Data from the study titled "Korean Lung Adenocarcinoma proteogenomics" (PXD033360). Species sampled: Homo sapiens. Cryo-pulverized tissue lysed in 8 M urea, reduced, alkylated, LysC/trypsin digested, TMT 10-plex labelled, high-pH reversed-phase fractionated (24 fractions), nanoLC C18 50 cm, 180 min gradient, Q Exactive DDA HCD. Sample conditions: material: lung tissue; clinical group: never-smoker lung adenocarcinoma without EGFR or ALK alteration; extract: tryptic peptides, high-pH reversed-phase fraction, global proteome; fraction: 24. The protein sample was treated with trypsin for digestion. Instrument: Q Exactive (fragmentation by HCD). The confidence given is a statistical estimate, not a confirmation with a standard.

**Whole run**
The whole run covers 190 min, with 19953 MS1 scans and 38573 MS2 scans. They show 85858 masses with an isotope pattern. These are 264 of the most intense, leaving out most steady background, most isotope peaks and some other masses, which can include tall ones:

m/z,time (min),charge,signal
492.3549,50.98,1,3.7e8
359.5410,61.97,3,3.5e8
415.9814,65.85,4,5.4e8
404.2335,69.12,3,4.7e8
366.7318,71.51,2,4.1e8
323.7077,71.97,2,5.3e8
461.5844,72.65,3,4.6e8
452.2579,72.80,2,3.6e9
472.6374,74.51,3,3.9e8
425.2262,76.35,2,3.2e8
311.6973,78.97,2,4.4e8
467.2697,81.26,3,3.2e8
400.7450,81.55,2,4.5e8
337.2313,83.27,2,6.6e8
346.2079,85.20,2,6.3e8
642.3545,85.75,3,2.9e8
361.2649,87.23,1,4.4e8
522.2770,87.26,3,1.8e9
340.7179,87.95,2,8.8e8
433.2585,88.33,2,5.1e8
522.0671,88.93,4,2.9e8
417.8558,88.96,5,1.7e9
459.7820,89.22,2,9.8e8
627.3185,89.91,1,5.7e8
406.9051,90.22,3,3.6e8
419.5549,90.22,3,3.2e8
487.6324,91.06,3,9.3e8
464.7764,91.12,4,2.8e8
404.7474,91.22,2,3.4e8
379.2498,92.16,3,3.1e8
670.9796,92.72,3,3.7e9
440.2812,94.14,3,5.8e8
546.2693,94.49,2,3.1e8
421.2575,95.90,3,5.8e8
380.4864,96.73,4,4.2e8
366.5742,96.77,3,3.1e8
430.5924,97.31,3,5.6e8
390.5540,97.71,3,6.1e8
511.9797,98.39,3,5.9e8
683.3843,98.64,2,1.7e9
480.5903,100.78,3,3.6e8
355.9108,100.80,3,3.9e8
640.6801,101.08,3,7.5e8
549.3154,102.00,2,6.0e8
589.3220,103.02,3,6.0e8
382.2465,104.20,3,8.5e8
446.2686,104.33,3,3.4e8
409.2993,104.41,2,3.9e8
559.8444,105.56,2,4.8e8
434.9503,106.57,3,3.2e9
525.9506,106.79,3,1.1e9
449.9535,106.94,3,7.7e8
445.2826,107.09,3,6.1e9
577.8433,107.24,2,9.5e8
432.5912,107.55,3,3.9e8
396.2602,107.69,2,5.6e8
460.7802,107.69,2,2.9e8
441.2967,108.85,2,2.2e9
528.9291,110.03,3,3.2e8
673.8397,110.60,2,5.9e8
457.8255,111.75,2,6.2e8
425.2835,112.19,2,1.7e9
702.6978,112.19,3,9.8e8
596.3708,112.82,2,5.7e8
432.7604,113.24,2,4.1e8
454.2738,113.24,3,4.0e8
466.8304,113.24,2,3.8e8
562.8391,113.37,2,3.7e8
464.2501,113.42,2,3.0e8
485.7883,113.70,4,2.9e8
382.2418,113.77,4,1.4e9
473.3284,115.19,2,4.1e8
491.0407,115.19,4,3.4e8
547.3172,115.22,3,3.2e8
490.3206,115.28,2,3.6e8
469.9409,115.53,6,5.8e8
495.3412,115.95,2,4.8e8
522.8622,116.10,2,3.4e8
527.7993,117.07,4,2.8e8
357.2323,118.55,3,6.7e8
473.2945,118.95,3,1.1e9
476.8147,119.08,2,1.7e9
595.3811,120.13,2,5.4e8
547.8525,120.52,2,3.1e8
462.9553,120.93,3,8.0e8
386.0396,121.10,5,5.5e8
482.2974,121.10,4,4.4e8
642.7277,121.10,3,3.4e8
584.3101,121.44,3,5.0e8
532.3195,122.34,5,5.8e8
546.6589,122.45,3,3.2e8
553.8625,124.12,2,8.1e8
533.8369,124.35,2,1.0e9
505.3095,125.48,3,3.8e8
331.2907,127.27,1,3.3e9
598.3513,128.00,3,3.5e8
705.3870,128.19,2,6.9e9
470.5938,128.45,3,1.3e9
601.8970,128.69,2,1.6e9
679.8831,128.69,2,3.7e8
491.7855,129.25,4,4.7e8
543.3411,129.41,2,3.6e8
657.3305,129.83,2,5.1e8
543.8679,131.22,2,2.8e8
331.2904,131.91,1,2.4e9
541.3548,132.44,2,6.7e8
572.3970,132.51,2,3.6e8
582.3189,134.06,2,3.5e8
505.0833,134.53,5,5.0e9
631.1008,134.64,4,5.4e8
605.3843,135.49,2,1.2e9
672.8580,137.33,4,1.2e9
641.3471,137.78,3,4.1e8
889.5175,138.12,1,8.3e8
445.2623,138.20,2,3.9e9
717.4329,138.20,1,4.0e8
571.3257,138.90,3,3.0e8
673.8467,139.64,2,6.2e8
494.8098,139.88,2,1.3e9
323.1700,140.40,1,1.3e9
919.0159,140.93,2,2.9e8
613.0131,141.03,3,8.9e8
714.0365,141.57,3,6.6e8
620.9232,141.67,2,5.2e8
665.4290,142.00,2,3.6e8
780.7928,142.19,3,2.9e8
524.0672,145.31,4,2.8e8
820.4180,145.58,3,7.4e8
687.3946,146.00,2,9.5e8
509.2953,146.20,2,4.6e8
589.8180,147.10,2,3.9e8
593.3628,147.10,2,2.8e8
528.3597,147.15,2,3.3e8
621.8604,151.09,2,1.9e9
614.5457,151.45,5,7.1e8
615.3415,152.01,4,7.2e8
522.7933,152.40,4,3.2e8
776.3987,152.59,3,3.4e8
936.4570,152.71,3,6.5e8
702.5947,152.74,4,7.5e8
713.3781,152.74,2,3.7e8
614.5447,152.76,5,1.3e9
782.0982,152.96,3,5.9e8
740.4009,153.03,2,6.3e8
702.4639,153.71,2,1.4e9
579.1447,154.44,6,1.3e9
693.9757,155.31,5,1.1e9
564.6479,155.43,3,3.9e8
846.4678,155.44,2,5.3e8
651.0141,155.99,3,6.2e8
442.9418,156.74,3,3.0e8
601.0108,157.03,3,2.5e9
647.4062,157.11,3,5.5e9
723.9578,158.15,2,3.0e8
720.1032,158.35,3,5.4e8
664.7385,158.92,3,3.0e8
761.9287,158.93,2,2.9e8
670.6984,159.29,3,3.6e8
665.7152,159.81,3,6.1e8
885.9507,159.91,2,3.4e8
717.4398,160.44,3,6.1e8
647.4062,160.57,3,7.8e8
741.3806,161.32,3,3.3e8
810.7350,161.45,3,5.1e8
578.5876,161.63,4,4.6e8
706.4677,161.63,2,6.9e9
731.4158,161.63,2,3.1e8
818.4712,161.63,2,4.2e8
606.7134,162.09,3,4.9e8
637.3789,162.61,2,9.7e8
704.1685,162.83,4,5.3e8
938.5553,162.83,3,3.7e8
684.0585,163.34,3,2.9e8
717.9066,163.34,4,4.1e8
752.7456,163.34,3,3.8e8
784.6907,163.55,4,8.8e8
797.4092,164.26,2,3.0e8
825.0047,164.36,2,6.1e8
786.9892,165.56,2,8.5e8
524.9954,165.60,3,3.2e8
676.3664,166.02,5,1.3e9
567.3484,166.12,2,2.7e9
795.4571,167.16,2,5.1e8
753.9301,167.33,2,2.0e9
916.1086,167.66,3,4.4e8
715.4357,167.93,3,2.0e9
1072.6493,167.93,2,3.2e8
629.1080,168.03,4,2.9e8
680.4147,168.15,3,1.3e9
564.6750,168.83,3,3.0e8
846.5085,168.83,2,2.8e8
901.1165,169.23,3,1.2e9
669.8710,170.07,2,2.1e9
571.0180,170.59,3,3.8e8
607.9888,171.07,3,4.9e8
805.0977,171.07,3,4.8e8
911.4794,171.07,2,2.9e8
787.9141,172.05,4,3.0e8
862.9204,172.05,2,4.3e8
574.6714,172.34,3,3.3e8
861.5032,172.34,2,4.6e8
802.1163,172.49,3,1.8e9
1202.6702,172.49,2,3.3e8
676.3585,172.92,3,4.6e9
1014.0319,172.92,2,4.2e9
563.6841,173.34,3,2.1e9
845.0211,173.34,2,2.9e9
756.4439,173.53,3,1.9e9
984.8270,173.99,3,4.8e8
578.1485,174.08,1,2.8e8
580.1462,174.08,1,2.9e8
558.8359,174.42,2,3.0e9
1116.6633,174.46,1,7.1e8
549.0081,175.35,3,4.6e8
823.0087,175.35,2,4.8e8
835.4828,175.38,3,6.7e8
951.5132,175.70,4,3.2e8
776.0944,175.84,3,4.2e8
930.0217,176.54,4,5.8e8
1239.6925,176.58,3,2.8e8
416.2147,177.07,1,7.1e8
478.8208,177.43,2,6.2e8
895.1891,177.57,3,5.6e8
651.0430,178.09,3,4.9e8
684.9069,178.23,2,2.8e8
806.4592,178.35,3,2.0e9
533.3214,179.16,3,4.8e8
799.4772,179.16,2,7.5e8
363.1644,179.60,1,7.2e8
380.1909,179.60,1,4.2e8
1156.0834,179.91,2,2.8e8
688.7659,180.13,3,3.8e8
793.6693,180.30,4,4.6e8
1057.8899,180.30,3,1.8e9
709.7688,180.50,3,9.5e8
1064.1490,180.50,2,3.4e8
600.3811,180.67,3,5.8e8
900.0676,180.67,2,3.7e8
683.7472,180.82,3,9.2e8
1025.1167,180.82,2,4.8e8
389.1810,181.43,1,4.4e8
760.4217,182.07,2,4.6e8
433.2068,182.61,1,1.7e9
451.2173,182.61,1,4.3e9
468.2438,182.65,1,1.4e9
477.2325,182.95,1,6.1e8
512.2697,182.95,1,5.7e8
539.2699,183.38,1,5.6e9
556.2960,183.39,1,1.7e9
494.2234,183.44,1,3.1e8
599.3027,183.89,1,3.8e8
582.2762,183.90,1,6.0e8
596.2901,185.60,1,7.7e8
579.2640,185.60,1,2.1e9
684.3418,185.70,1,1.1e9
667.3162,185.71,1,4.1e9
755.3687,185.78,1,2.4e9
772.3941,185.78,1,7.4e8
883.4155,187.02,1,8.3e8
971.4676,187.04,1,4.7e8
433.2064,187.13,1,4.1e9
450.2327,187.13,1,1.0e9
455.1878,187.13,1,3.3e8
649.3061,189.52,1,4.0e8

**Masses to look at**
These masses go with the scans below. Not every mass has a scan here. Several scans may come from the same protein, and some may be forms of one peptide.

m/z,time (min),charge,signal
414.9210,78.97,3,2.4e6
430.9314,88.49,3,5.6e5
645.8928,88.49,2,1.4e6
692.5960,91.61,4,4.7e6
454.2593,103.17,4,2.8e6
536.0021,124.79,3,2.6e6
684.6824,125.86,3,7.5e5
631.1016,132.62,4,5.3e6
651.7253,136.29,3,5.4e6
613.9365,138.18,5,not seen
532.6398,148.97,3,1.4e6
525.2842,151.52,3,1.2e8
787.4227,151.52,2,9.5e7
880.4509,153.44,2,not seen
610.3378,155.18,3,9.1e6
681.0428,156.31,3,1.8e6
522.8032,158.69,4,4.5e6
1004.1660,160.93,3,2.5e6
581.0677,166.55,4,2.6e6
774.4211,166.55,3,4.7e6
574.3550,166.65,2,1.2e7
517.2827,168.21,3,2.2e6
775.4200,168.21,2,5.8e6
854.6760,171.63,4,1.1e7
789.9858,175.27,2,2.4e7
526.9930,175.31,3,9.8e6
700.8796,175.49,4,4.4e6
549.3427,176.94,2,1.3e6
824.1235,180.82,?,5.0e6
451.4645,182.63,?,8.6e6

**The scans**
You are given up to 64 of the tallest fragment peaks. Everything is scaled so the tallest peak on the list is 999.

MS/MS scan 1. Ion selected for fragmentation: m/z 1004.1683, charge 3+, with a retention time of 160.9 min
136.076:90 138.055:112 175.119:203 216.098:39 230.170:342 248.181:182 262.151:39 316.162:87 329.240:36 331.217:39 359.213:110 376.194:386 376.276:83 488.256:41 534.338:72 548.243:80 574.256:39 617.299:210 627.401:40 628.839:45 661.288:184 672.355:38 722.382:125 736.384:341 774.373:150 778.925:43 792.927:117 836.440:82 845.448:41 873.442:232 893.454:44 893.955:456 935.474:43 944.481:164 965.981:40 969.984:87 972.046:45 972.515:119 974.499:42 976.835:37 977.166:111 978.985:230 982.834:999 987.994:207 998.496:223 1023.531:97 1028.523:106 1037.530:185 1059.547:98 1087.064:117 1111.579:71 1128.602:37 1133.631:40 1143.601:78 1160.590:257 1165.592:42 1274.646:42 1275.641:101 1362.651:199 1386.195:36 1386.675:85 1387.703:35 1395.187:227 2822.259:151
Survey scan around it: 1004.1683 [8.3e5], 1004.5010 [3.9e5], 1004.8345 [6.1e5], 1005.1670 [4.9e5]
Fragment annotation: precursor-CH4SO+++ = 982.834 | b13++ = 893.955 | y3+ = 376.194 | tag ion = 230.170 | b10++ = 736.384 | y11-CH4SO+ = 1160.590 | y8-CH4SO+ = 873.442 | b15-H2O++ = 978.985 | y18++ = 998.496 | b3+ = 617.299 | b15++ = 987.994 | y1+ = 175.119 | y13-CH4SO+ = 1362.651 | b16++ = 1037.530 | y6-CH4SO+ = 661.288 | b14++ = 944.481 | y7-CH4SO+ = 774.373 | y9-CH4SO+ = 972.515 | b17++ = 1087.064 | b11++ = 792.927 | b1+ = 359.213 | b16-H2O++ = 1028.523 | y10-CH4SO+ = 1059.547 | b12++ = 836.440 | b18++ = 1143.601 | b7-NH3+ = 1111.579 | b8++ = 628.839 | b14-H2O++ = 935.474 | b2+ = 488.256 | y2+ = 262.151 | a1+ = 331.217 | y5-CH4SO+ = 574.256 | internal QS = 216.098 | b9++ = 672.355 | b7+ = 1128.602
Candidate peptides:
1. (tmt)-EEEIRELQSQISDTSVVLSM(ox)DNSR, probability 99%
Source protein: Keratin, type II cytoskeletal 8 (KRT8, P05787) (or a close relative)

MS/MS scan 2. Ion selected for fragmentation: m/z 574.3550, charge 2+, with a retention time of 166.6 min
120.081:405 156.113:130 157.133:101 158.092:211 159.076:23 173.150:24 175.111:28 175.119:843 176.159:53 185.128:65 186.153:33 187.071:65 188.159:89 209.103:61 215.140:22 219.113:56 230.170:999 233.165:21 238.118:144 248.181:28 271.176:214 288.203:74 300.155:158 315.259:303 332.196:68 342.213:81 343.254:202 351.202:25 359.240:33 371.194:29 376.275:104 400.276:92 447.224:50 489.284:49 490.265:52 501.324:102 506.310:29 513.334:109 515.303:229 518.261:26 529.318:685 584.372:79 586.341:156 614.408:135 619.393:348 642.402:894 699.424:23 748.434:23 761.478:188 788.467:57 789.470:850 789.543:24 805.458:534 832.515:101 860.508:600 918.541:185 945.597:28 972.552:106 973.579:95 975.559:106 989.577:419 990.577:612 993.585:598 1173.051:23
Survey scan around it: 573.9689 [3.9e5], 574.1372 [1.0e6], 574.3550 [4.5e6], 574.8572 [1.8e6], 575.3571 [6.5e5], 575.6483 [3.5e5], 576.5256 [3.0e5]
Fragment annotation: tag ion = 230.170 | b4+ = 642.402 | b5+ = 789.470 | y1+ = 175.119 | b3+ = 529.318 | b6+ = 860.508 | y7+ = 805.458 | F immonium = 120.081 | y5+ = 619.393 | a1+ = 315.259 | y2-NH3+ = 271.176 | y1-NH3+ = 158.092 | b1+ = 343.254 | a5+ = 761.478 | internal GEL = 300.155 | a4+ = 614.408 | a3+ = 501.324 | internal AL-CO = 157.133 | a6+ = 832.515 | b2+ = 400.276 | y3-NH3+ = 342.213 | y2+ = 288.203 | internal LFA = 332.196 | internal AL = 185.128 | internal GE = 187.071 | internal FA = 219.113 | internal GELF = 447.224 | y4-NH3+ = 489.284 | y3+ = 359.240 | y4+ = 506.310 | internal GE-CO = 159.076 | y6+ = 748.434
Candidate peptides:
1. (tmt)-IGELFALR, probability 99%
Source protein: Required for meiotic nuclear division protein 1 homolog (RMND1, Q9NWS8)

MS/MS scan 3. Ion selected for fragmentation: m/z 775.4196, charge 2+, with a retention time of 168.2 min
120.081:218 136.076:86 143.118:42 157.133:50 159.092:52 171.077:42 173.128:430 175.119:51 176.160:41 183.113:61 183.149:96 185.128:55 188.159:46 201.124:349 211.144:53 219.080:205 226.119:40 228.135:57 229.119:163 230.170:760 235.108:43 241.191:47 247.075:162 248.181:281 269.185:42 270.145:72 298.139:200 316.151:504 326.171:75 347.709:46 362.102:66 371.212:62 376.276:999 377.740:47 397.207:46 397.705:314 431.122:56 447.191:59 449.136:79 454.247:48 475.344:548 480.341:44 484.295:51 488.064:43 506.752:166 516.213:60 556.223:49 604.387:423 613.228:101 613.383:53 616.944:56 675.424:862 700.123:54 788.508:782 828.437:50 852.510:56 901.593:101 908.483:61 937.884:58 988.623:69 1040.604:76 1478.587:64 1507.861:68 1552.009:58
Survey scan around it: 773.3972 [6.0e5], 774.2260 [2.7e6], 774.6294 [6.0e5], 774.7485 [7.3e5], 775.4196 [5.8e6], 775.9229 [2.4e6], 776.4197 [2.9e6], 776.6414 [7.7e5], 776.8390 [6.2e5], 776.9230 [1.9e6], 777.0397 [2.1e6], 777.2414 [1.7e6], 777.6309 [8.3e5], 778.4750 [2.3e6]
Fragment annotation: y1+ = 376.276 | y4+ = 675.424 | y5+ = 788.508 | tag ion = 230.170 | y2+ = 475.344 | b3+ = 316.151 | a2+ = 173.128 | y3+ = 604.387 | b2+ = 201.124 | internal DM-CO = 219.080 | b3-H2O+ = 298.139 | internal LD = 229.119 | internal DM = 247.075 | y6+ = 901.593 | internal DMDS = 449.136 | y7+ = 988.623 | internal DMD = 362.102 | b2-H2O+ = 183.113 | b4+ = 447.191 | internal IA = 185.128 | internal IA-CO = 157.133
Candidate peptides:
1. SLDMDSIIAEVK(tmt), probability 99%
Source protein: Keratin, type II cytoskeletal 8 (KRT8, P05787) (or a close relative)

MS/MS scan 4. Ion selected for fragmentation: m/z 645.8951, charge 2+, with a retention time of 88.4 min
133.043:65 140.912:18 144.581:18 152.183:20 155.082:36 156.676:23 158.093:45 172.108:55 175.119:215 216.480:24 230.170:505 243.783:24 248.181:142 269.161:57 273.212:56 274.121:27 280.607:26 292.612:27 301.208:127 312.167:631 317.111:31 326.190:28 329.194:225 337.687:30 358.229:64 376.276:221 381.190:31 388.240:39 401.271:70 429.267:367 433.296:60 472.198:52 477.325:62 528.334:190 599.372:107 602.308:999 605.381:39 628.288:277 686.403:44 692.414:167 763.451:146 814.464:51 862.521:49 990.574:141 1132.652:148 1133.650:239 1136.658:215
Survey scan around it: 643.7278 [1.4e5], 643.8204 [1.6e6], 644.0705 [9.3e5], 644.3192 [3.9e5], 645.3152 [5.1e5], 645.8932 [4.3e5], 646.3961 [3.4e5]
Fragment annotation: tag ion = 230.170 | b3+ = 429.267 | y1+ = 376.276 | b4+ = 528.334 | y4+ = 692.414 | y5+ = 763.451 | y8+ = 990.574 | b1+ = 301.208 | b5+ = 599.372 | a3+ = 401.271 | b2+ = 358.229 | y2+ = 477.325 | a1+ = 273.212 | b7+ = 814.464 | y6+ = 862.521 | b6+ = 686.403 | y3+ = 605.381
Candidate peptides:
1. (tmt)-AGAVASQTK(tmt), probability 99%
Source protein: Treacle protein (TCOF1, Q13428)

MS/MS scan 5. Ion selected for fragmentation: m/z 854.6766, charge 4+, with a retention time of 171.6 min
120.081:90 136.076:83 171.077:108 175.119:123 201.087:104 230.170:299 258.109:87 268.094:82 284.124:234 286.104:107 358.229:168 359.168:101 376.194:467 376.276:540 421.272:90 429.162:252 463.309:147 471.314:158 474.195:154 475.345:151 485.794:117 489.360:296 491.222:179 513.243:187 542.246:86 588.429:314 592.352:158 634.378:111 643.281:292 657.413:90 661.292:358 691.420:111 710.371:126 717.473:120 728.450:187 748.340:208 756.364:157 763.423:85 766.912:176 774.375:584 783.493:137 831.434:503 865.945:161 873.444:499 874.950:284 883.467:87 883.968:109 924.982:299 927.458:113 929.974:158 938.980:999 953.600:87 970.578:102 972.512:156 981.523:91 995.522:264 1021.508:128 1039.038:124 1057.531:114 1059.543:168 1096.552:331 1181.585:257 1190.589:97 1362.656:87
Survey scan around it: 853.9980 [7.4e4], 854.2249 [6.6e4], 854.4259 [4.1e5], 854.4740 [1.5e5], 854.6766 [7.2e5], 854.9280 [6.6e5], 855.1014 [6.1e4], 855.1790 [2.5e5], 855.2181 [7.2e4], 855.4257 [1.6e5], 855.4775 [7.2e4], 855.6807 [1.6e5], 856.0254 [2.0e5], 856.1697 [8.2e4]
Compared with scan 1, this peptide measures about 405.19 Da heavier. Recurring here: that scan's y1+ and y3+. Moved by the same mass, divided by the ion's charge: scan 1's b8++ to 831.434 (b11++ here), b9++ to 874.950 (b12++ here), b10++ to 938.980 (b13++ here), b11++ to 995.522 (b14++ here), b12++ to 1039.038 (b15++ here).
Fragment annotation: b13++ = 938.980 | y7-CH4SO+ = 774.375 | b11++ = 831.434 | y8-CH4SO+ = 873.444 | y3+ = 376.194 | y6-CH4SO+ = 661.292 | b16++ = 1096.552 | tag ion = 230.170 | b12++ = 874.950 | b14++ = 995.522 | b18-H2O++ = 1181.585 | y4+ = 491.222 | b10++ = 766.912 | b1+ = 358.229 | y10-CH4SO+ = 1059.543 | b12-H2O++ = 865.945 | b13-H2O++ = 929.974 | b2+ = 471.314 | y9-CH4SO+ = 972.512 | y4-NH3+ = 474.195 | b6+ = 1021.508 | b9++ = 710.371 | b15++ = 1039.038 | y1+ = 175.119 | b3+ = 634.378 | y3-NH3+ = 359.168 | b18++ = 1190.589 | y13-CH4SO+ = 1362.656 | b4+ = 763.423 | Y immonium = 136.076
Candidate peptides:
1. (tmt)-QLYEEEIRELQ(deam)SQISDTSVVLSM(ox)DNSR, probability 98%
Source protein: Keratin, type II cytoskeletal 8 (KRT8, P05787) (or a close relative)

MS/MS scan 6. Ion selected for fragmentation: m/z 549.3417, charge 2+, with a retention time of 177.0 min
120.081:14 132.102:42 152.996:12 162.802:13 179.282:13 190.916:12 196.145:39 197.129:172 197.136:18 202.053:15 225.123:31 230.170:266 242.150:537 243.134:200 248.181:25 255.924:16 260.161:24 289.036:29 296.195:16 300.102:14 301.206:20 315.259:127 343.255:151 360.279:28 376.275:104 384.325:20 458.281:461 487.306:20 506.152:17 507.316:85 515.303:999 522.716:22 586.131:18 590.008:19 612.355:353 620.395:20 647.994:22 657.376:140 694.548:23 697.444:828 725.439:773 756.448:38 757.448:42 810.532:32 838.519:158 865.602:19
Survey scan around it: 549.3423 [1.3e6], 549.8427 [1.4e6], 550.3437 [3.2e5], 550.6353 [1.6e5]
Fragment annotation: b3+ = 515.303 | a5+ = 697.444 | b5+ = 725.439 | y2-H2O+ = 242.150 | b2+ = 458.281 | b4+ = 612.355 | tag ion = 230.170 | y2-NH3+ = 243.134 | b6+ = 838.519 | b1+ = 343.255 | a1+ = 315.259 | y1+ = 132.102 | a6+ = 810.532 | y2+ = 260.161 | a3+ = 487.306
Candidate peptides:
1. (tmt)-LDGPILQI, probability 99%
Source protein: Zinc finger CCHC domain-containing protein 8 (ZCCHC8, Q6NZY4)

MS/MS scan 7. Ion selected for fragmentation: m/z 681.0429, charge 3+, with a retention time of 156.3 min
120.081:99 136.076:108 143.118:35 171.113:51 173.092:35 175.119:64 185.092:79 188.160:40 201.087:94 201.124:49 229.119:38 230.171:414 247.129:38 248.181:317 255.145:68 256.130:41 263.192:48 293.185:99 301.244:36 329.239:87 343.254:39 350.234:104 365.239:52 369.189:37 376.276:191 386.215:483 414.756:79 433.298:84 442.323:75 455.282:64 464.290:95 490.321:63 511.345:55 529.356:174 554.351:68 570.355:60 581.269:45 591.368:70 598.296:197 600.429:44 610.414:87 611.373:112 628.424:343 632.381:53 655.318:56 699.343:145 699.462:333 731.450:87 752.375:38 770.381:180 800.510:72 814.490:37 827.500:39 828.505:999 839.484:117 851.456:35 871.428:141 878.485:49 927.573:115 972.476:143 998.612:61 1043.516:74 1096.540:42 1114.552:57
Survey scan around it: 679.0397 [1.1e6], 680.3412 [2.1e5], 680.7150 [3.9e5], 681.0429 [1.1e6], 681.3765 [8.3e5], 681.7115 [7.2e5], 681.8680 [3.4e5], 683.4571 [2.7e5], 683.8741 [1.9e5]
Fragment annotation: b6+ = 828.505 | y4+ = 386.215 | tag ion = 230.171 | b4+ = 628.424 | b5+ = 699.462 | y6+ = 598.296 | y8+ = 770.381 | b3+ = 529.356 | y7+ = 699.343 | y10+ = 972.476 | y9+ = 871.428 | b7+ = 927.573 | internal AE = 201.087 | b4-H2O+ = 610.414 | b1+ = 329.239 | b2+ = 442.323 | y11+ = 1043.516 | a6+ = 800.510 | y2-NH3+ = 255.145 | y1+ = 175.119 | b8+ = 998.612 | y12+ = 1114.552 | b3-H2O+ = 511.345 | internal VA = 171.113 | internal LS = 201.124 | y6-NH3+ = 581.269 | a4+ = 600.429 | y12-H2O+ = 1096.540 | y8-H2O+ = 752.375 | internal EV = 229.119 | y4-NH3+ = 369.189 | a1+ = 301.244 | internal VA-CO = 143.118 | internal AT = 173.092
Candidate peptides:
1. (tmt)-VLSVAEVAATTATPDGGPR, probability 99%
Source protein: N-alpha-acetyltransferase 30 (NAA30, Q147X3)
Probably mixed in: (tmt)-GPAVGIDLGTTYSC(cam)VGVFQHGK(tmt) (4+), giving y1+ = 376.276 | y2+ = 433.298 | b3+ = 455.282 | b4+ = 554.351 | y3+ = 570.355 | b5+ = 611.373 | b7+ = 839.484

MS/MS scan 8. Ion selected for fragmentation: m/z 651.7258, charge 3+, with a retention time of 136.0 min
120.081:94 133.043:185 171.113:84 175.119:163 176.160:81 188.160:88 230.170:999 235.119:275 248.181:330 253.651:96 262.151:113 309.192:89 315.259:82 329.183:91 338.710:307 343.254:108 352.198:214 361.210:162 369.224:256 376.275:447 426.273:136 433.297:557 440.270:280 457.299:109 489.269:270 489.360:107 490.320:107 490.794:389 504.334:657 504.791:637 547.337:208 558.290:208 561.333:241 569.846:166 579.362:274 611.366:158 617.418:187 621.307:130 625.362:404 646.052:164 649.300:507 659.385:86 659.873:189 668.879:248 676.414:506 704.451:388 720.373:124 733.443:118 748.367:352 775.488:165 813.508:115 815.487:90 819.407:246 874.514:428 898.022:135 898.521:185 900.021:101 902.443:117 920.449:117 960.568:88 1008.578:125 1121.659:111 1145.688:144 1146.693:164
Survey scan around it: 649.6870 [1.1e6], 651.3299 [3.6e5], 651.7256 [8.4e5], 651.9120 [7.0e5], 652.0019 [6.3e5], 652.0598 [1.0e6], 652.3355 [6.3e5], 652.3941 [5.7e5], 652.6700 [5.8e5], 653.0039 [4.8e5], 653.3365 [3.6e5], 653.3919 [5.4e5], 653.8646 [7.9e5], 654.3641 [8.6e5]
Fragment annotation: tag ion = 230.170 | y3+ = 504.334 | b4++ = 504.791 | y2+ = 433.297 | y1+ = 376.275 | b6++ = 625.362 | y5+ = 704.451 | b3++ = 440.270 | b7++ = 668.879 | b5++ = 561.333 | b7-H2O++ = 659.873 | y4+ = 617.418 | precursor-NH3+++ = 646.052 | b4+ = 1008.578 | b5+ = 1121.659 | internal LQS = 329.183 | y6-NH3+ = 815.487
Candidate peptides:
1. (tmt)-K(tmt)YEELQSLAGK(tmt), probability 99%
Source protein: Keratin, type II cytoskeletal 8 (KRT8, P05787) (or a close relative)

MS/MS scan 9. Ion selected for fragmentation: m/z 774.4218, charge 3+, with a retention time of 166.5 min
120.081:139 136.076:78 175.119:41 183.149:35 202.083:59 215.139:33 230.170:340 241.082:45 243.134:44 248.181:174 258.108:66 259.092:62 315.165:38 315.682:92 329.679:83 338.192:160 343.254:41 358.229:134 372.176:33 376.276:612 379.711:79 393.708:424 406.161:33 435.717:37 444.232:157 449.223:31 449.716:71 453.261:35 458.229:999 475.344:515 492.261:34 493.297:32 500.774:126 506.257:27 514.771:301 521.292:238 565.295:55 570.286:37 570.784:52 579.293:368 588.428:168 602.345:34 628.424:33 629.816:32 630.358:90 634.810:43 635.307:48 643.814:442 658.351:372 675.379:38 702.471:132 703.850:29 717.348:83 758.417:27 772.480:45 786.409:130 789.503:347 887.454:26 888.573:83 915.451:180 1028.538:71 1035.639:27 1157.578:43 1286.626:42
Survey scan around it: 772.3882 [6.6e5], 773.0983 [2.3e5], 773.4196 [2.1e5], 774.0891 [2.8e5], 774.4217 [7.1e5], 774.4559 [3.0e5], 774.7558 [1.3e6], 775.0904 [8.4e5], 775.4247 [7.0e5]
Fragment annotation: b5++ = 458.229 | y1+ = 376.276 | y2+ = 475.344 | b8++ = 643.814 | b4++ = 393.708 | b3+ = 658.351 | b7++ = 579.293 | y5+ = 789.503 | tag ion = 230.170 | b6++ = 514.771 | b2+ = 521.292 | b5+ = 915.451 | y3+ = 588.428 | F immonium = 120.081 | b1+ = 358.229 | y4+ = 702.471 | b4+ = 786.409 | a3+ = 630.358 | b3++ = 329.679 | b9++ = 717.348 | y6+ = 888.573 | Y immonium = 136.076 | b5-NH3++ = 449.716 | b6+ = 1028.538 | internal QE = 258.108 | internal EE = 259.092 | internal SN = 202.083 | b7-NH3++ = 570.784 | b8-NH3++ = 635.307 | internal EE-H2O = 241.082 | y5-NH3+ = 772.480 | internal EI = 243.134 | b8-H2O++ = 634.810 | b7+ = 1157.578 | b8+ = 1286.626 | internal SNL = 315.165 | b7-H2O++ = 570.286 | internal EI-CO = 215.139 | internal EEF = 406.161 | internal EIE = 372.176 | a2+ = 493.297 | b5-H2O++ = 449.223 | b6-NH3++ = 506.257 | a4+ = 758.417 | y7+ = 1035.639 | a5+ = 887.454
Candidate peptides:
1. (tmt)-QYHQEIEEFVSNLVK(tmt), probability 99%
Source protein: Zinc finger CCHC domain-containing protein 8 (ZCCHC8, Q6NZY4)

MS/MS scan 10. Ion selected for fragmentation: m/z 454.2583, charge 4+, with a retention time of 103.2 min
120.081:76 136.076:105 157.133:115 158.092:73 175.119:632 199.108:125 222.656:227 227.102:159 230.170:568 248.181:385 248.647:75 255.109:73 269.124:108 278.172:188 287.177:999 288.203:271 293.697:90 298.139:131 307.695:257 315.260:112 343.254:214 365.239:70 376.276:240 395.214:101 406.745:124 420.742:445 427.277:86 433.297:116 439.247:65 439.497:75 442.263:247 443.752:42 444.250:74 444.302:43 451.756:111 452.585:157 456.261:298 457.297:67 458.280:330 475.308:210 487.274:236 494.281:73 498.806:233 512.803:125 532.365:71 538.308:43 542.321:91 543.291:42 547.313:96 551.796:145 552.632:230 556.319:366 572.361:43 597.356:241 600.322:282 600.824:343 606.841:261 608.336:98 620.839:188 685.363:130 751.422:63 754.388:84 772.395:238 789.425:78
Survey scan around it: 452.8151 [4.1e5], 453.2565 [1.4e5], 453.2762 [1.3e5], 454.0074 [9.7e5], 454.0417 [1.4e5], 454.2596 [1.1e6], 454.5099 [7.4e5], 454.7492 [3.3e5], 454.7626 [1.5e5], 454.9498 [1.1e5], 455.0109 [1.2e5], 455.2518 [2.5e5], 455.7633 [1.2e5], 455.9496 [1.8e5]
Fragment annotation: y4++ = 287.177 | y1+ = 175.119 | tag ion = 230.170 | b5++ = 420.742 | b8++ = 556.319 | y10++ 13C = 600.824 | b2+ = 458.280 | b6++ = 456.261 | y10++ = 600.322 | y2+ = 288.203 | b3++ = 307.695 | b3-NH3+ = 597.356 | y6-NH3+ = 772.395 | y8++ = 487.274 | y3++ = 222.656 | b1+ = 343.254 | y4-H2O++ = 278.172 | b9++ = 620.839 | internal PE = 227.102 | y11+++ = 452.585 | y9++ = 551.796 | internal PEA = 298.139 | b10++ = 685.363 | internal PE-CO = 199.108 | b7++ = 512.803 | a1+ = 315.260 | y7++ = 451.756 | y6++ = 395.214 | b8-H2O++ = 547.313 | y3-NH3+ = 427.277 | y6+ = 789.425 | y1-NH3+ = 158.092 | y3+ = 444.302
Candidate peptides:
1. (tmt)-IDRPEAISEERLR picked at isotope +1, probability 99%
Source protein: Small COPII coat GTPase SAR1B (SAR1B, Q9Y6B6)

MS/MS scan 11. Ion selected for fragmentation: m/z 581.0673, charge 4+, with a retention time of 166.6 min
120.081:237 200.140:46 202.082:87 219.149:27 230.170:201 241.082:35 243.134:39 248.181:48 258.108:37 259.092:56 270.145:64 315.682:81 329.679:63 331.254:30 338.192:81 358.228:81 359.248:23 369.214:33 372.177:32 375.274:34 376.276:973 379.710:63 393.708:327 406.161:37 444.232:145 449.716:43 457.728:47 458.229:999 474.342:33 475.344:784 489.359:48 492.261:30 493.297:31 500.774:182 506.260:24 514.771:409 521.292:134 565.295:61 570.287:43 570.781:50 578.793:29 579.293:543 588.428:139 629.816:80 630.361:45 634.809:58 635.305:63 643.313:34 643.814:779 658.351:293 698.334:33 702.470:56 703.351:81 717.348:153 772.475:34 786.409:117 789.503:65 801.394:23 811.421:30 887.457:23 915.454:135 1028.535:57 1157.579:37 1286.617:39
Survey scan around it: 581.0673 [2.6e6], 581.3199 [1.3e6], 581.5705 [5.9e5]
Same neutral mass as scan 9, at another charge and at about the same time. The peaks in common include scan 9's b8+, b8++, b9++, y1+, y2+, y3+, y4+ and y5+.
Fragment annotation: b5++ = 458.229 | y1+ = 376.276 | y2+ = 475.344 | b8++ = 643.814 | b7++ = 579.293 | b6++ = 514.771 | b4++ = 393.708 | b3+ = 658.351 | F immonium = 120.081 | tag ion = 230.170 | b9++ = 717.348 | y3+ = 588.428 | b5+ = 915.454 | b2+ = 521.292 | b4+ = 786.409 | internal SN = 202.082 | b1+ = 358.228 | y5+ = 789.503 | b8-NH3++ = 635.305 | b3++ = 329.679 | b8-H2O++ = 634.809 | b6+ = 1028.535 | internal EE = 259.092 | y4+ = 702.470 | b7-NH3++ = 570.781 | a3+ = 630.361 | b5-NH3++ = 449.716 | b7-H2O++ = 570.287 | internal EI = 243.134 | b8+ = 1286.617 | b7+ = 1157.579 | internal QE = 258.108 | internal EEF = 406.161 | internal EE-H2O = 241.082 | y5-NH3+ = 772.475 | internal EIE = 372.177 | a2+ = 493.297 | b6-NH3++ = 506.260 | y1-NH3+ = 359.248 | b11-H2O++ = 801.394 | a5+ = 887.457
Candidate peptides:
1. (tmt)-QYHQEIEEFVSNLVK(tmt), probability 99%
Source protein: Zinc finger CCHC domain-containing protein 8 (ZCCHC8, Q6NZY4)

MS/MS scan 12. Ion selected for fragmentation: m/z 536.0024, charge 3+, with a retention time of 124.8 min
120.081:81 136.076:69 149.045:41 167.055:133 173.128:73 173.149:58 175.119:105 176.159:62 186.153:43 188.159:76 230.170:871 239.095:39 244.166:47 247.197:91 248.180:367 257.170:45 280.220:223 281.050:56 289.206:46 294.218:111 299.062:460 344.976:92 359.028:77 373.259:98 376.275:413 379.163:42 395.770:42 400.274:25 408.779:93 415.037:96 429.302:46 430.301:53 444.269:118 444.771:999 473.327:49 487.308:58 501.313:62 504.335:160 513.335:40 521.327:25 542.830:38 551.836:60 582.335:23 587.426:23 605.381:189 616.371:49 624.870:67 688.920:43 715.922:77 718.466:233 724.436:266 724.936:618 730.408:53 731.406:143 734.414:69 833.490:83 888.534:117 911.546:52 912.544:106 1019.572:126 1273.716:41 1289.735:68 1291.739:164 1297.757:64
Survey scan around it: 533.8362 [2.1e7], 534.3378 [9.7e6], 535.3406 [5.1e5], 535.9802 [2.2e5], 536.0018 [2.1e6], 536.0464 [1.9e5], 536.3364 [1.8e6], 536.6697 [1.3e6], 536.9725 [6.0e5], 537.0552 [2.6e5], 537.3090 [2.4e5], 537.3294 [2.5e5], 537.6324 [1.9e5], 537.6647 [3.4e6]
Fragment annotation: b3++ = 444.771 | tag ion = 230.170 | y1+ = 376.275 | y4+ = 718.466 | y3+ = 605.381 | y2+ = 504.335 | y6+ = 1019.572 | b3+ = 888.534 | b1++ = 294.218 | y5+ = 833.490 | b4++ = 501.313 | b5++ = 551.836 | y2-NH3+ = 487.308 | b5-H2O++ = 542.830 | b1+ = 587.426
Candidate peptides:
1. (tmt)-K(tmt)WDLTQK(tmt), probability 99%
Source protein: Kinesin-like protein KIF21A (KIF21A, Q7Z4S6)

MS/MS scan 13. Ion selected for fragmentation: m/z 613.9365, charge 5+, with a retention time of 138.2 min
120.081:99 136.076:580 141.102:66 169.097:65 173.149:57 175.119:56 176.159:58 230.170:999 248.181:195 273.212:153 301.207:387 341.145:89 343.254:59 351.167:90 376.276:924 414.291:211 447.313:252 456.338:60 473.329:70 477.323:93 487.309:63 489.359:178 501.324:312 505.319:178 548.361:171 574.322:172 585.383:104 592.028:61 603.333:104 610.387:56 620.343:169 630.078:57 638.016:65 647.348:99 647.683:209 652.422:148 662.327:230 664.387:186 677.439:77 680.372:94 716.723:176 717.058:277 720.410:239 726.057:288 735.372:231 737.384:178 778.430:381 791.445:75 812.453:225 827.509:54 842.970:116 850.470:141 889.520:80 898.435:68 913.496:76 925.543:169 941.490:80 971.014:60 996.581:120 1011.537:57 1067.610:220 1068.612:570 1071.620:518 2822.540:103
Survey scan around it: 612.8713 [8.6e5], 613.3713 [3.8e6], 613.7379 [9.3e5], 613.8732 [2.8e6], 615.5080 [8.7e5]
Fragment annotation: tag ion = 230.170 | y1+ = 376.276 | b16+++ = 726.057 | y2+ = 447.313 | y5+ = 720.410 | b14+++ 13C = 647.683 | y3+ = 548.361 | b3+ = 585.383 | b14+++ = 647.348 | b15+++ = 680.372 | internal PAGD = 341.145 | y6+ = 791.445 | b2+ = 456.338 | b1+ = 343.254 | b15-NH3++ = 1011.537 | b5+ = 827.509
Candidate peptides:
1. (tmt)-ILELEEENDRLRAEVHPAGDTAK(tmt) picked at isotope +2, probability 80%
2. (tmt)-ILELEEEN(deam)DRLRAEVHPAGDTAK(tmt) picked at isotope +1, probability 20%
The extra dalton could be deamidation or an isotope peak.
Source protein: Golgin subfamily B member 1 (GOLGB1, Q14789)

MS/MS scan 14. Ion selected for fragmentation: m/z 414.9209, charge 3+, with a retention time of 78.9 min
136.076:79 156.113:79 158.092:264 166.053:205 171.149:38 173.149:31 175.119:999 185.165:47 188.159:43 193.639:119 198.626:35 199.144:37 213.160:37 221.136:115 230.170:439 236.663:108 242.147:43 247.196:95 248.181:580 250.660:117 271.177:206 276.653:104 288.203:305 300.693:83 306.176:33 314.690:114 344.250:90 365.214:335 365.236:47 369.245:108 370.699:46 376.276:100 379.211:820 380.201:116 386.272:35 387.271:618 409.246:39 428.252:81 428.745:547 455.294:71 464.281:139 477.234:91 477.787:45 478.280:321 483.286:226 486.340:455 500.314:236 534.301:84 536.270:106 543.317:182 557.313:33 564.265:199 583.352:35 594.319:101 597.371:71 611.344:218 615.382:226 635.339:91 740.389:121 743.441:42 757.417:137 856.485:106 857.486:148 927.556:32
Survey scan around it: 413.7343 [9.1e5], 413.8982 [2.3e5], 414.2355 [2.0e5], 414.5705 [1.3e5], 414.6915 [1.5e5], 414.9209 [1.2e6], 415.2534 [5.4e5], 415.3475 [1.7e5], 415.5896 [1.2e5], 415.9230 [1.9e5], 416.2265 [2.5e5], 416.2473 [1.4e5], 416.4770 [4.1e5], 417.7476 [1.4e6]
Fragment annotation: y1+ = 175.119 | b4++ = 379.211 | y3+ = 387.271 | b5++ = 428.745 | y4+ = 486.340 | tag ion = 230.170 | b6++ = 478.280 | y2+ = 288.203 | y1-NH3+ = 158.092 | b2+ = 500.314 | b2-NH3+ = 483.286 | y5+ = 615.382 | b3-NH3+ = 611.344 | y2-NH3+ = 271.177 | y7+ = 857.486 | b4+ = 757.417 | b4-NH3+ = 740.389 | b1++ = 193.639 | b2++ = 250.660 | b3++ = 314.690 | b5+ = 856.485 | y5-H2O+ = 597.371 | internal VL-CO = 185.165 | b4-NH3++ = 370.699 | b2-NH3++ = 242.147 | y6+ = 743.441 | precursor-NH3+++ = 409.246 | internal VV-CO = 171.149 | internal VV = 199.144 | internal VL = 213.160 | b1+ = 386.272 | b3-NH3++ = 306.176
Candidate peptides:
1. (tmt)-RNQEVVLR, probability 99%
Source protein: Kinesin-like protein KIF21A (KIF21A, Q7Z4S6)

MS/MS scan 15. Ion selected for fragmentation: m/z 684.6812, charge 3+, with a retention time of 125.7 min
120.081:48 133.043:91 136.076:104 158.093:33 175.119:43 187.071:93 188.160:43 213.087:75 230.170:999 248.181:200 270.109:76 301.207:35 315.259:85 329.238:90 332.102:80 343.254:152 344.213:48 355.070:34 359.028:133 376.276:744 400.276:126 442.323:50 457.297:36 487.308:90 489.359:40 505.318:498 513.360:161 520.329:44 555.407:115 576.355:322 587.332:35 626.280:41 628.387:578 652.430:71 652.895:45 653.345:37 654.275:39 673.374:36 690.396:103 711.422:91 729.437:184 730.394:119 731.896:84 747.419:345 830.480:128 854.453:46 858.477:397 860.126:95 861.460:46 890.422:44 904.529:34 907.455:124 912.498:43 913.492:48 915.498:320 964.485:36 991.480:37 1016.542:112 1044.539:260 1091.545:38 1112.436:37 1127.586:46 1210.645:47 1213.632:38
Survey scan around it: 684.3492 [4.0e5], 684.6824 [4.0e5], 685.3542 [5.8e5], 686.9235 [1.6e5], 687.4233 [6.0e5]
Fragment annotation: tag ion = 230.170 | y1+ = 376.276 | b4+ = 628.387 | y2+ = 505.318 | b6+ = 858.477 | y5+ = 747.419 | y3+ = 576.355 | b7+ = 915.498 | b8+ = 1044.539 | b5+ = 729.437 | b3+ = 513.360 | b1+ = 343.254 | a6+ = 830.480 | b2+ = 400.276 | y6+ = 907.455 | y5-NH3+ = 730.394 | a8+ = 1016.542 | y4+ = 690.396 | internal EG = 187.071 | b5-H2O+ = 711.422 | C(cam) immonium = 133.043 | y2-H2O+ = 487.308 | a1+ = 315.259 | internal C(cam)GN = 332.102 | b9-H2O+ = 1127.586 | y6-NH3+ = 890.422 | y7-NH3+ = 991.480 | y4-NH3+ = 673.374
Candidate peptides:
1. (tmt)-IGLDTEGETC(cam)GNAEK(tmt), probability 99%
Source protein: Uroporphyrinogen-III synthase (Mgu, P10746)

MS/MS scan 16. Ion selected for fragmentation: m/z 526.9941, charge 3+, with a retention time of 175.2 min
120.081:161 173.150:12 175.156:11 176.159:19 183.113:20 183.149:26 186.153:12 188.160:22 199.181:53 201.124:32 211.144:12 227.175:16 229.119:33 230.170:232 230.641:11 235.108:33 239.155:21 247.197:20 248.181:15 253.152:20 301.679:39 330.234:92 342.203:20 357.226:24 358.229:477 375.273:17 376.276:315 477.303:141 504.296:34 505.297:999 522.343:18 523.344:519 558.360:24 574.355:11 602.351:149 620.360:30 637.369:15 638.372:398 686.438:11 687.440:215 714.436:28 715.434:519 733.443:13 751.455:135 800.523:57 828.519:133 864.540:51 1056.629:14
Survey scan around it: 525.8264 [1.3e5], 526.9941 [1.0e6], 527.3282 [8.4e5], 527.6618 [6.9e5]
Fragment annotation: b2+ = 505.297 | y2+ = 523.344 | b4+ = 715.434 | b1+ = 358.229 | y3+ = 638.372 | y1+ = 376.276 | tag ion = 230.170 | a4+ = 687.440 | F immonium = 120.081 | b3+ = 602.351 | a2+ = 477.303 | y4+ = 751.455 | b5+ = 828.519 | a1+ = 330.234 | a5+ = 800.523 | internal IL-CO = 199.181 | y5+ = 864.540 | internal LD = 229.119 | internal LD-CO = 201.124 | y3-H2O+ = 620.360 | internal PI-CO = 183.149 | internal LLD = 342.203 | internal IL = 227.175 | b7+ = 1056.629 | y4-H2O+ = 733.443 | internal PI = 211.144 | a3+ = 574.355
Candidate peptides:
1. (tmt)-QFPILLDFK(tmt), probability 99%
Source protein: Heparin cofactor 2 (SERPIND1, P05546)

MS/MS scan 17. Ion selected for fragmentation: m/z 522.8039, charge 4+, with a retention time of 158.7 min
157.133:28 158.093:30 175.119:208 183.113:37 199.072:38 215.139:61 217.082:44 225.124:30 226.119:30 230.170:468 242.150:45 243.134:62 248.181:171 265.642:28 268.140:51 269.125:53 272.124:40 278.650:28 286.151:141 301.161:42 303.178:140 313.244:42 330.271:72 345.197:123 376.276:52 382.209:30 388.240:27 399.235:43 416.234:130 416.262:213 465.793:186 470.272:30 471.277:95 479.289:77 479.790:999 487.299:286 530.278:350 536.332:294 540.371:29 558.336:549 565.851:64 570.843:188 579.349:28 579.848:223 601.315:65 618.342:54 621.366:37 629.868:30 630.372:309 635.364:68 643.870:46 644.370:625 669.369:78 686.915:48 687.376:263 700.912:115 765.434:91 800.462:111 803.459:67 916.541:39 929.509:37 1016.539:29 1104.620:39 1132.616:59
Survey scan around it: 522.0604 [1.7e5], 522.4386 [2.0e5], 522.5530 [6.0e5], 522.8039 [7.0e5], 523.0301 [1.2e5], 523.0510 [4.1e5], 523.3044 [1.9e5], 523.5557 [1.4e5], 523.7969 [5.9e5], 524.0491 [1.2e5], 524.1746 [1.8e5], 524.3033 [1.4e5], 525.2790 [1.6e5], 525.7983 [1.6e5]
Fragment annotation: b5++ = 479.790 | b8++ = 644.370 | y5+ = 558.336 | tag ion = 230.170 | b3+ = 530.278 | b6++ = 536.332 | y4+ = 487.299 | y6+ = 687.376 | b7++ = 579.848 | y3+ = 416.262 | y1+ = 175.119 | b7-H2O++ = 570.843 | y2-NH3+ = 286.151 | y2+ = 303.178 | b2+ = 416.234 | b1+ = 345.197 | b9++ = 700.912 | y7+ = 800.462 | b5-NH3++ = 471.277 | b10++ = 765.434 | y6-H2O+ = 669.369 | b8-H2O++ = 635.364 | b4+ = 601.315 | internal EL = 243.134 | internal EL-CO = 215.139 | internal LQ = 242.150 | internal SE = 217.082 | y3-NH3+ = 399.235 | internal EAA = 272.124 | internal SE-H2O = 199.072 | y8+ = 929.509 | internal EL-H2O = 225.124 | y1-NH3+ = 158.093 | y4-NH3+ = 470.272 | y9+ = 1016.539 | a2+ = 388.240
Candidate peptides:
1. (tmt)-DANAK(tmt)LSELEAALQR picked at isotope +1, probability 99%
Source protein: Keratin, type II cytoskeletal 8 (KRT8, P05787) (or a close relative)

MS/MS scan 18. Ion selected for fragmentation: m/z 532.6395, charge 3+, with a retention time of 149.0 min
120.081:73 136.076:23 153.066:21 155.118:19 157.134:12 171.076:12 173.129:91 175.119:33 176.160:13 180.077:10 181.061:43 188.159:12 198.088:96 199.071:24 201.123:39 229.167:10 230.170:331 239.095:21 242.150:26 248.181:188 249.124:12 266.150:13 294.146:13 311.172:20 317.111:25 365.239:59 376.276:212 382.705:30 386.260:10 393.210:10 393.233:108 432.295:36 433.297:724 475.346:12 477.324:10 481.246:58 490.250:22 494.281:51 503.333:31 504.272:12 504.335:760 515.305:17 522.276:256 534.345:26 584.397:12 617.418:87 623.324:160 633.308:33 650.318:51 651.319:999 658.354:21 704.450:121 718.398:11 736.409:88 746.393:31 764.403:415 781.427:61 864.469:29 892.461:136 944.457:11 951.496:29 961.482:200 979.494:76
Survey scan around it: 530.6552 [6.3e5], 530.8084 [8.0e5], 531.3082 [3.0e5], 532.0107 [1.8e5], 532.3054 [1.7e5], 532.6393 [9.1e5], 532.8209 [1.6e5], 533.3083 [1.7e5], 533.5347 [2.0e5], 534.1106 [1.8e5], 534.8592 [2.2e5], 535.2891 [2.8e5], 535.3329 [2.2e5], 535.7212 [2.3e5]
Relative to scan 8, this peptide measures about 357.26 Da lighter. The peaks in common include that scan's y1+, y2+, y3+, y4+ and y5+. Shifted by that mass: scan 8's b4+ to 651.319 (b3+ here), b5+ to 764.403 (b4+ here).
Fragment annotation: b3+ = 651.319 | y3+ = 504.335 | y2+ = 433.297 | b4+ = 764.403 | tag ion = 230.170 | b2+ = 522.276 | y1+ = 376.276 | b6-H2O+ = 961.482 | a3+ = 623.324 | b5+ = 892.461 | y5+ = 704.450 | b1+ = 393.233 | internal SL-CO = 173.129 | a4+ = 736.409 | y4+ = 617.418 | b6+ = 979.494 | a1+ = 365.239 | a2+ = 494.281 | internal SL = 201.123 | b3-H2O+ = 633.308 | b4-H2O+ = 746.393 | a6+ = 951.496 | a5+ = 864.469 | internal LQ = 242.150 | Y immonium = 136.076
Candidate peptides:
1. (tmt)-YEELQSLAGK(tmt), probability 99%
Source protein: Keratin, type II cytoskeletal 8 (KRT8, P05787) (or a close relative)

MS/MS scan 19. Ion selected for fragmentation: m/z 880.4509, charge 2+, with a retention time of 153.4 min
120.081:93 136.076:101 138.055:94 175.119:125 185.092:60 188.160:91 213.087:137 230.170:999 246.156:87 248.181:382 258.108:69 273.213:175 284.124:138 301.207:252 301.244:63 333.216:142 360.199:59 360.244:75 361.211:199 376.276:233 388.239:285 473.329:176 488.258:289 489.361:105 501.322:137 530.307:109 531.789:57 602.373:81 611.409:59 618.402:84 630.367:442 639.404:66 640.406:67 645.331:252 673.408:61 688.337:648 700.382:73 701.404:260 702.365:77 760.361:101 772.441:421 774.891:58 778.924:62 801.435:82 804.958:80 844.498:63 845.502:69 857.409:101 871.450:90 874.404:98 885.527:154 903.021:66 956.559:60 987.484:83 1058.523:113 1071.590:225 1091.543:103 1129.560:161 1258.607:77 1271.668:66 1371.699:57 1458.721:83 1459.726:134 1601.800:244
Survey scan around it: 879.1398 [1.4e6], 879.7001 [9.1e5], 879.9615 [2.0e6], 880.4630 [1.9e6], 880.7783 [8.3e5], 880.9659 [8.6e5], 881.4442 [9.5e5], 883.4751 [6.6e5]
Fragment annotation: tag ion = 230.170 | b4+ = 630.367 | b6+ = 772.441 | b2+ = 388.239 | b5+ = 701.404 | b1+ = 301.207 | b9+ = 1071.590 | a3+ = 473.329 | a1+ = 273.213 | b7+ = 885.527 | b3+ = 501.322 | precursor-H2O++ = 871.450 | a4+ = 602.373 | a2+ = 360.244 | internal ADA = 258.108 | b11+ = 1271.668 | a5+ = 673.408 | b8+ = 956.559
Candidate peptides:
1. (tmt)-ASLEAAIADAEQRGE, probability 99%
Source protein: Keratin, type II cytoskeletal 8 (KRT8, P05787) (or a close relative)

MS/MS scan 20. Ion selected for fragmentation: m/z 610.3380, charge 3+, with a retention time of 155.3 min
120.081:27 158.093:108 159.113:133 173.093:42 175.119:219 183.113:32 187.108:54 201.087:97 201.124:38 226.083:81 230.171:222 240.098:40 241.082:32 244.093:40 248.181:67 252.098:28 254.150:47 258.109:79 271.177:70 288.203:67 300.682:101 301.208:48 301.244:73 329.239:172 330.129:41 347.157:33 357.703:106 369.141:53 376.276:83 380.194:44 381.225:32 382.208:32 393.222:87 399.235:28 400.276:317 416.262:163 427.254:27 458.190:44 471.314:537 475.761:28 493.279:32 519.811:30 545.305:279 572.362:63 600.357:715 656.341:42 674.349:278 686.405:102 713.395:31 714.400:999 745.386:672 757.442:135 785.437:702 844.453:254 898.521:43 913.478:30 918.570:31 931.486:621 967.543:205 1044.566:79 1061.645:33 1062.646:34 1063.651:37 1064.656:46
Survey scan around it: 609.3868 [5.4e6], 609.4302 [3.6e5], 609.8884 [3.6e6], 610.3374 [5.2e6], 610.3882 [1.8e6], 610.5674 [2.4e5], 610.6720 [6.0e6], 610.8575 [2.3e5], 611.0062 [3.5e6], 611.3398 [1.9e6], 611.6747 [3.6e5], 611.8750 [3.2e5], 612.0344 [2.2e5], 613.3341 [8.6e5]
Fragment annotation: b5+ = 714.400 | b4+ = 600.357 | b6+ = 785.437 | y6+ = 745.386 | y8+ = 931.486 | b3+ = 471.314 | b2+ = 400.276 | y4+ = 545.305 | y5+ = 674.349 | y7+ = 844.453 | tag ion = 230.171 | y1+ = 175.119 | b8-H2O+ = 967.543 | b1+ = 329.239 | y3+ = 416.262 | a6+ = 757.442 | internal SV-CO = 159.113 | y1-NH3+ = 158.093 | a5+ = 686.405 | internal AE = 201.087 | internal EN-H2O = 226.083 | y9+ = 1044.566 | internal EQ = 258.109 | a1+ = 301.244 | y2-NH3+ = 271.177 | y2+ = 288.203 | a4+ = 572.362 | internal SV = 187.108 | internal AEEQ = 458.190 | b7+ = 898.521 | internal AE-CO = 173.093 | y5-H2O+ = 656.341 | internal AEE = 330.129 | internal EN = 244.093 | internal EQ-H2O = 240.098 | internal LS = 201.124 | internal LS-H2O = 183.113 | y8-H2O+ = 913.478 | y3-NH3+ = 399.235
Candidate peptides:
1. (tmt)-VAAENALSVAEEQIR, probability 99%
Source protein: Golgin subfamily B member 1 (GOLGB1, Q14789)

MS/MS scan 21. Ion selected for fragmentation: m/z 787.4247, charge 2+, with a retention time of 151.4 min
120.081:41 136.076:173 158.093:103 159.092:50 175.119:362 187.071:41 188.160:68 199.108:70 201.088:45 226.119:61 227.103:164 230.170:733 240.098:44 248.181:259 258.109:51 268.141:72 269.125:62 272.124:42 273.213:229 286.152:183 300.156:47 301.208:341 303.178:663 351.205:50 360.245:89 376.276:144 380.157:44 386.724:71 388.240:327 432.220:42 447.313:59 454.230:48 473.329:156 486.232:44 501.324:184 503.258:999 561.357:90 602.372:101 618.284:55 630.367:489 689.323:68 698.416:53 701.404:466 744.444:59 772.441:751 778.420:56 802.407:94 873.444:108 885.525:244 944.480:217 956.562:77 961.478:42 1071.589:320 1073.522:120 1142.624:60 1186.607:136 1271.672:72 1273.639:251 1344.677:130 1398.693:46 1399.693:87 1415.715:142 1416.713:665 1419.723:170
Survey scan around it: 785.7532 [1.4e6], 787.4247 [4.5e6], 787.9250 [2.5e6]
Relative to scan 19, the neutral mass is about 186.05 Da lighter. Shared peaks include scan 19's b3+, b4+, b5+, b6+, b7+, b8+, b9+ and b11+.
Fragment annotation: y4+ = 503.258 | b6+ = 772.441 | tag ion = 230.170 | y2+ = 303.178 | b4+ = 630.367 | b5+ = 701.404 | y1+ = 175.119 | b1+ = 301.208 | b2+ = 388.240 | b9+ = 1071.589 | y12+ = 1273.639 | b7+ = 885.525 | a1+ = 273.213 | y9+ = 944.480 | b3+ = 501.324 | y2-NH3+ = 286.152 | a3+ = 473.329 | y11+ = 1186.607 | y10+ = 1073.522 | y8+ = 873.444 | y1-NH3+ = 158.093 | a4+ = 602.372 | y7+ = 802.407 | a2+ = 360.245 | b8+ = 956.562 | b11+ = 1271.672 | y6+ = 689.323 | b10+ = 1142.624 | a6+ = 744.444 | precursor-H2O++ = 778.420 | y5+ = 618.284 | internal EQ = 258.109 | internal IAD = 300.156 | internal EA = 201.088 | y4-NH3+ = 486.232 | internal EQ-H2O = 240.098 | y3+ = 432.220 | internal EAA = 272.124 | internal AD = 187.071
Candidate peptides:
1. (tmt)-ASLEAAIADAEQR, probability 99%
Source protein: Keratin, type II cytoskeletal 8 (KRT8, P05787) (or a close relative)

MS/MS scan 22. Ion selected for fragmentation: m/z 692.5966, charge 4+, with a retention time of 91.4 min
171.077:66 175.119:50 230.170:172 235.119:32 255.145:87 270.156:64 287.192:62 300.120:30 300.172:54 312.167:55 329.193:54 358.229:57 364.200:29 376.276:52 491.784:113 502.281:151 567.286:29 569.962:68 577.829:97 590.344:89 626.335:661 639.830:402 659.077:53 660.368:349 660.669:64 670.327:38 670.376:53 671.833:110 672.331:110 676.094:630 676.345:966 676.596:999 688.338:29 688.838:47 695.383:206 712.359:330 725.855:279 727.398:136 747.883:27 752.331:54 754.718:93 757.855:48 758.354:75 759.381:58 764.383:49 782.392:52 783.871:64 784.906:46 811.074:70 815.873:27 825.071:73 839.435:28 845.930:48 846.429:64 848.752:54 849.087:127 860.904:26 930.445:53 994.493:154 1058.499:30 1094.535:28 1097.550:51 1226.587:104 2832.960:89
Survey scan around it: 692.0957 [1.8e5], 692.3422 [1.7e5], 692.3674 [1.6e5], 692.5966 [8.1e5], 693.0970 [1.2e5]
Fragment annotation: -
Candidate peptides: unassigned

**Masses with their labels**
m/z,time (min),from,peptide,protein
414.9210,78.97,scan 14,(tmt)-RNQEVVLR,KIF21A
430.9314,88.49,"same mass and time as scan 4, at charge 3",(tmt)-AGAVASQTK(tmt),TCOF1
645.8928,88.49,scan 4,(tmt)-AGAVASQTK(tmt),TCOF1
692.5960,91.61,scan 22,unknown,-
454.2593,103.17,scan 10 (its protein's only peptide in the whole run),(tmt)-IDRPEAISEERLR picked at isotope +1,SAR1B (rests on one peptide)
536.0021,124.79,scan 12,(tmt)-K(tmt)WDLTQK(tmt),KIF21A
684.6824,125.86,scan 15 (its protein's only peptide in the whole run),(tmt)-IGLDTEGETC(cam)GNAEK(tmt),Mgu (rests on one peptide)
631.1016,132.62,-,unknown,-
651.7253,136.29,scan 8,(tmt)-K(tmt)YEELQSLAGK(tmt),KRT8 (or a close relative)
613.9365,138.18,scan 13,(tmt)-ILELEEENDRLRAEVHPAGDTAK(tmt) picked at isotope +2 (uncertain),GOLGB1
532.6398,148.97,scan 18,(tmt)-YEELQSLAGK(tmt),KRT8 (or a close relative)
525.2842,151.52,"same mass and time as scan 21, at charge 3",(tmt)-ASLEAAIADAEQR,KRT8 (or a close relative)
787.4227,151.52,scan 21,(tmt)-ASLEAAIADAEQR,KRT8 (or a close relative)
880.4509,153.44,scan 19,(tmt)-ASLEAAIADAEQRGE,KRT8 (or a close relative)
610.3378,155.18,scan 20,(tmt)-VAAENALSVAEEQIR,GOLGB1
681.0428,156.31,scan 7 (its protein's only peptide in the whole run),(tmt)-VLSVAEVAATTATPDGGPR,NAA30 (rests on one peptide)
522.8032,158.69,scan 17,(tmt)-DANAK(tmt)LSELEAALQR picked at isotope +1,KRT8 (or a close relative)
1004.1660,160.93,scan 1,(tmt)-EEEIRELQSQISDTSVVLSM(ox)DNSR,KRT8 (or a close relative)
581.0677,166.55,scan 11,(tmt)-QYHQEIEEFVSNLVK(tmt),ZCCHC8
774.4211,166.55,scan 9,(tmt)-QYHQEIEEFVSNLVK(tmt),ZCCHC8
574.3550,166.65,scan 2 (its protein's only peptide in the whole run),(tmt)-IGELFALR,RMND1 (rests on one peptide)
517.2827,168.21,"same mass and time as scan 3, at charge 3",SLDMDSIIAEVK(tmt),KRT8 (or a close relative)
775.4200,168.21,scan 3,SLDMDSIIAEVK(tmt),KRT8 (or a close relative)
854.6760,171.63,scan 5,(tmt)-QLYEEEIRELQ(deam)SQISDTSVVLSM(ox)DNSR,KRT8 (or a close relative)
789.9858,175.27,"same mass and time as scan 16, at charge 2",(tmt)-QFPILLDFK(tmt),SERPIND1
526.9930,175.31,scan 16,(tmt)-QFPILLDFK(tmt),SERPIND1
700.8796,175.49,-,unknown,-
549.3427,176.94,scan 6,(tmt)-LDGPILQI,ZCCHC8
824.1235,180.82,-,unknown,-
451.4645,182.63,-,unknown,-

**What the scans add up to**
- Scans 1, 3, 5, 8, 17, 18, 19 and 21: 8 peptides of Keratin, type II cytoskeletal 8 (KRT8, P05787). These scans cover residues 226-264, 285-295, 329-343 and 348-362 of its 483 residues.
- Scans 6, 9 and 11: 2 peptides of Zinc finger CCHC domain-containing protein 8 (ZCCHC8, Q6NZY4). These scans cover residues 90-97 and 107-121 of its 707 residues.
- Scans 12 and 14: 2 peptides of Kinesin-like protein KIF21A (KIF21A, Q7Z4S6). These scans cover residues 817-824 and 1567-1573 of its 1674 residues.
- Scans 13 and 20: 2 peptides of Golgin subfamily B member 1 (GOLGB1, Q14789). These scans cover residues 1689-1711 and 3165-3179 of its 3259 residues.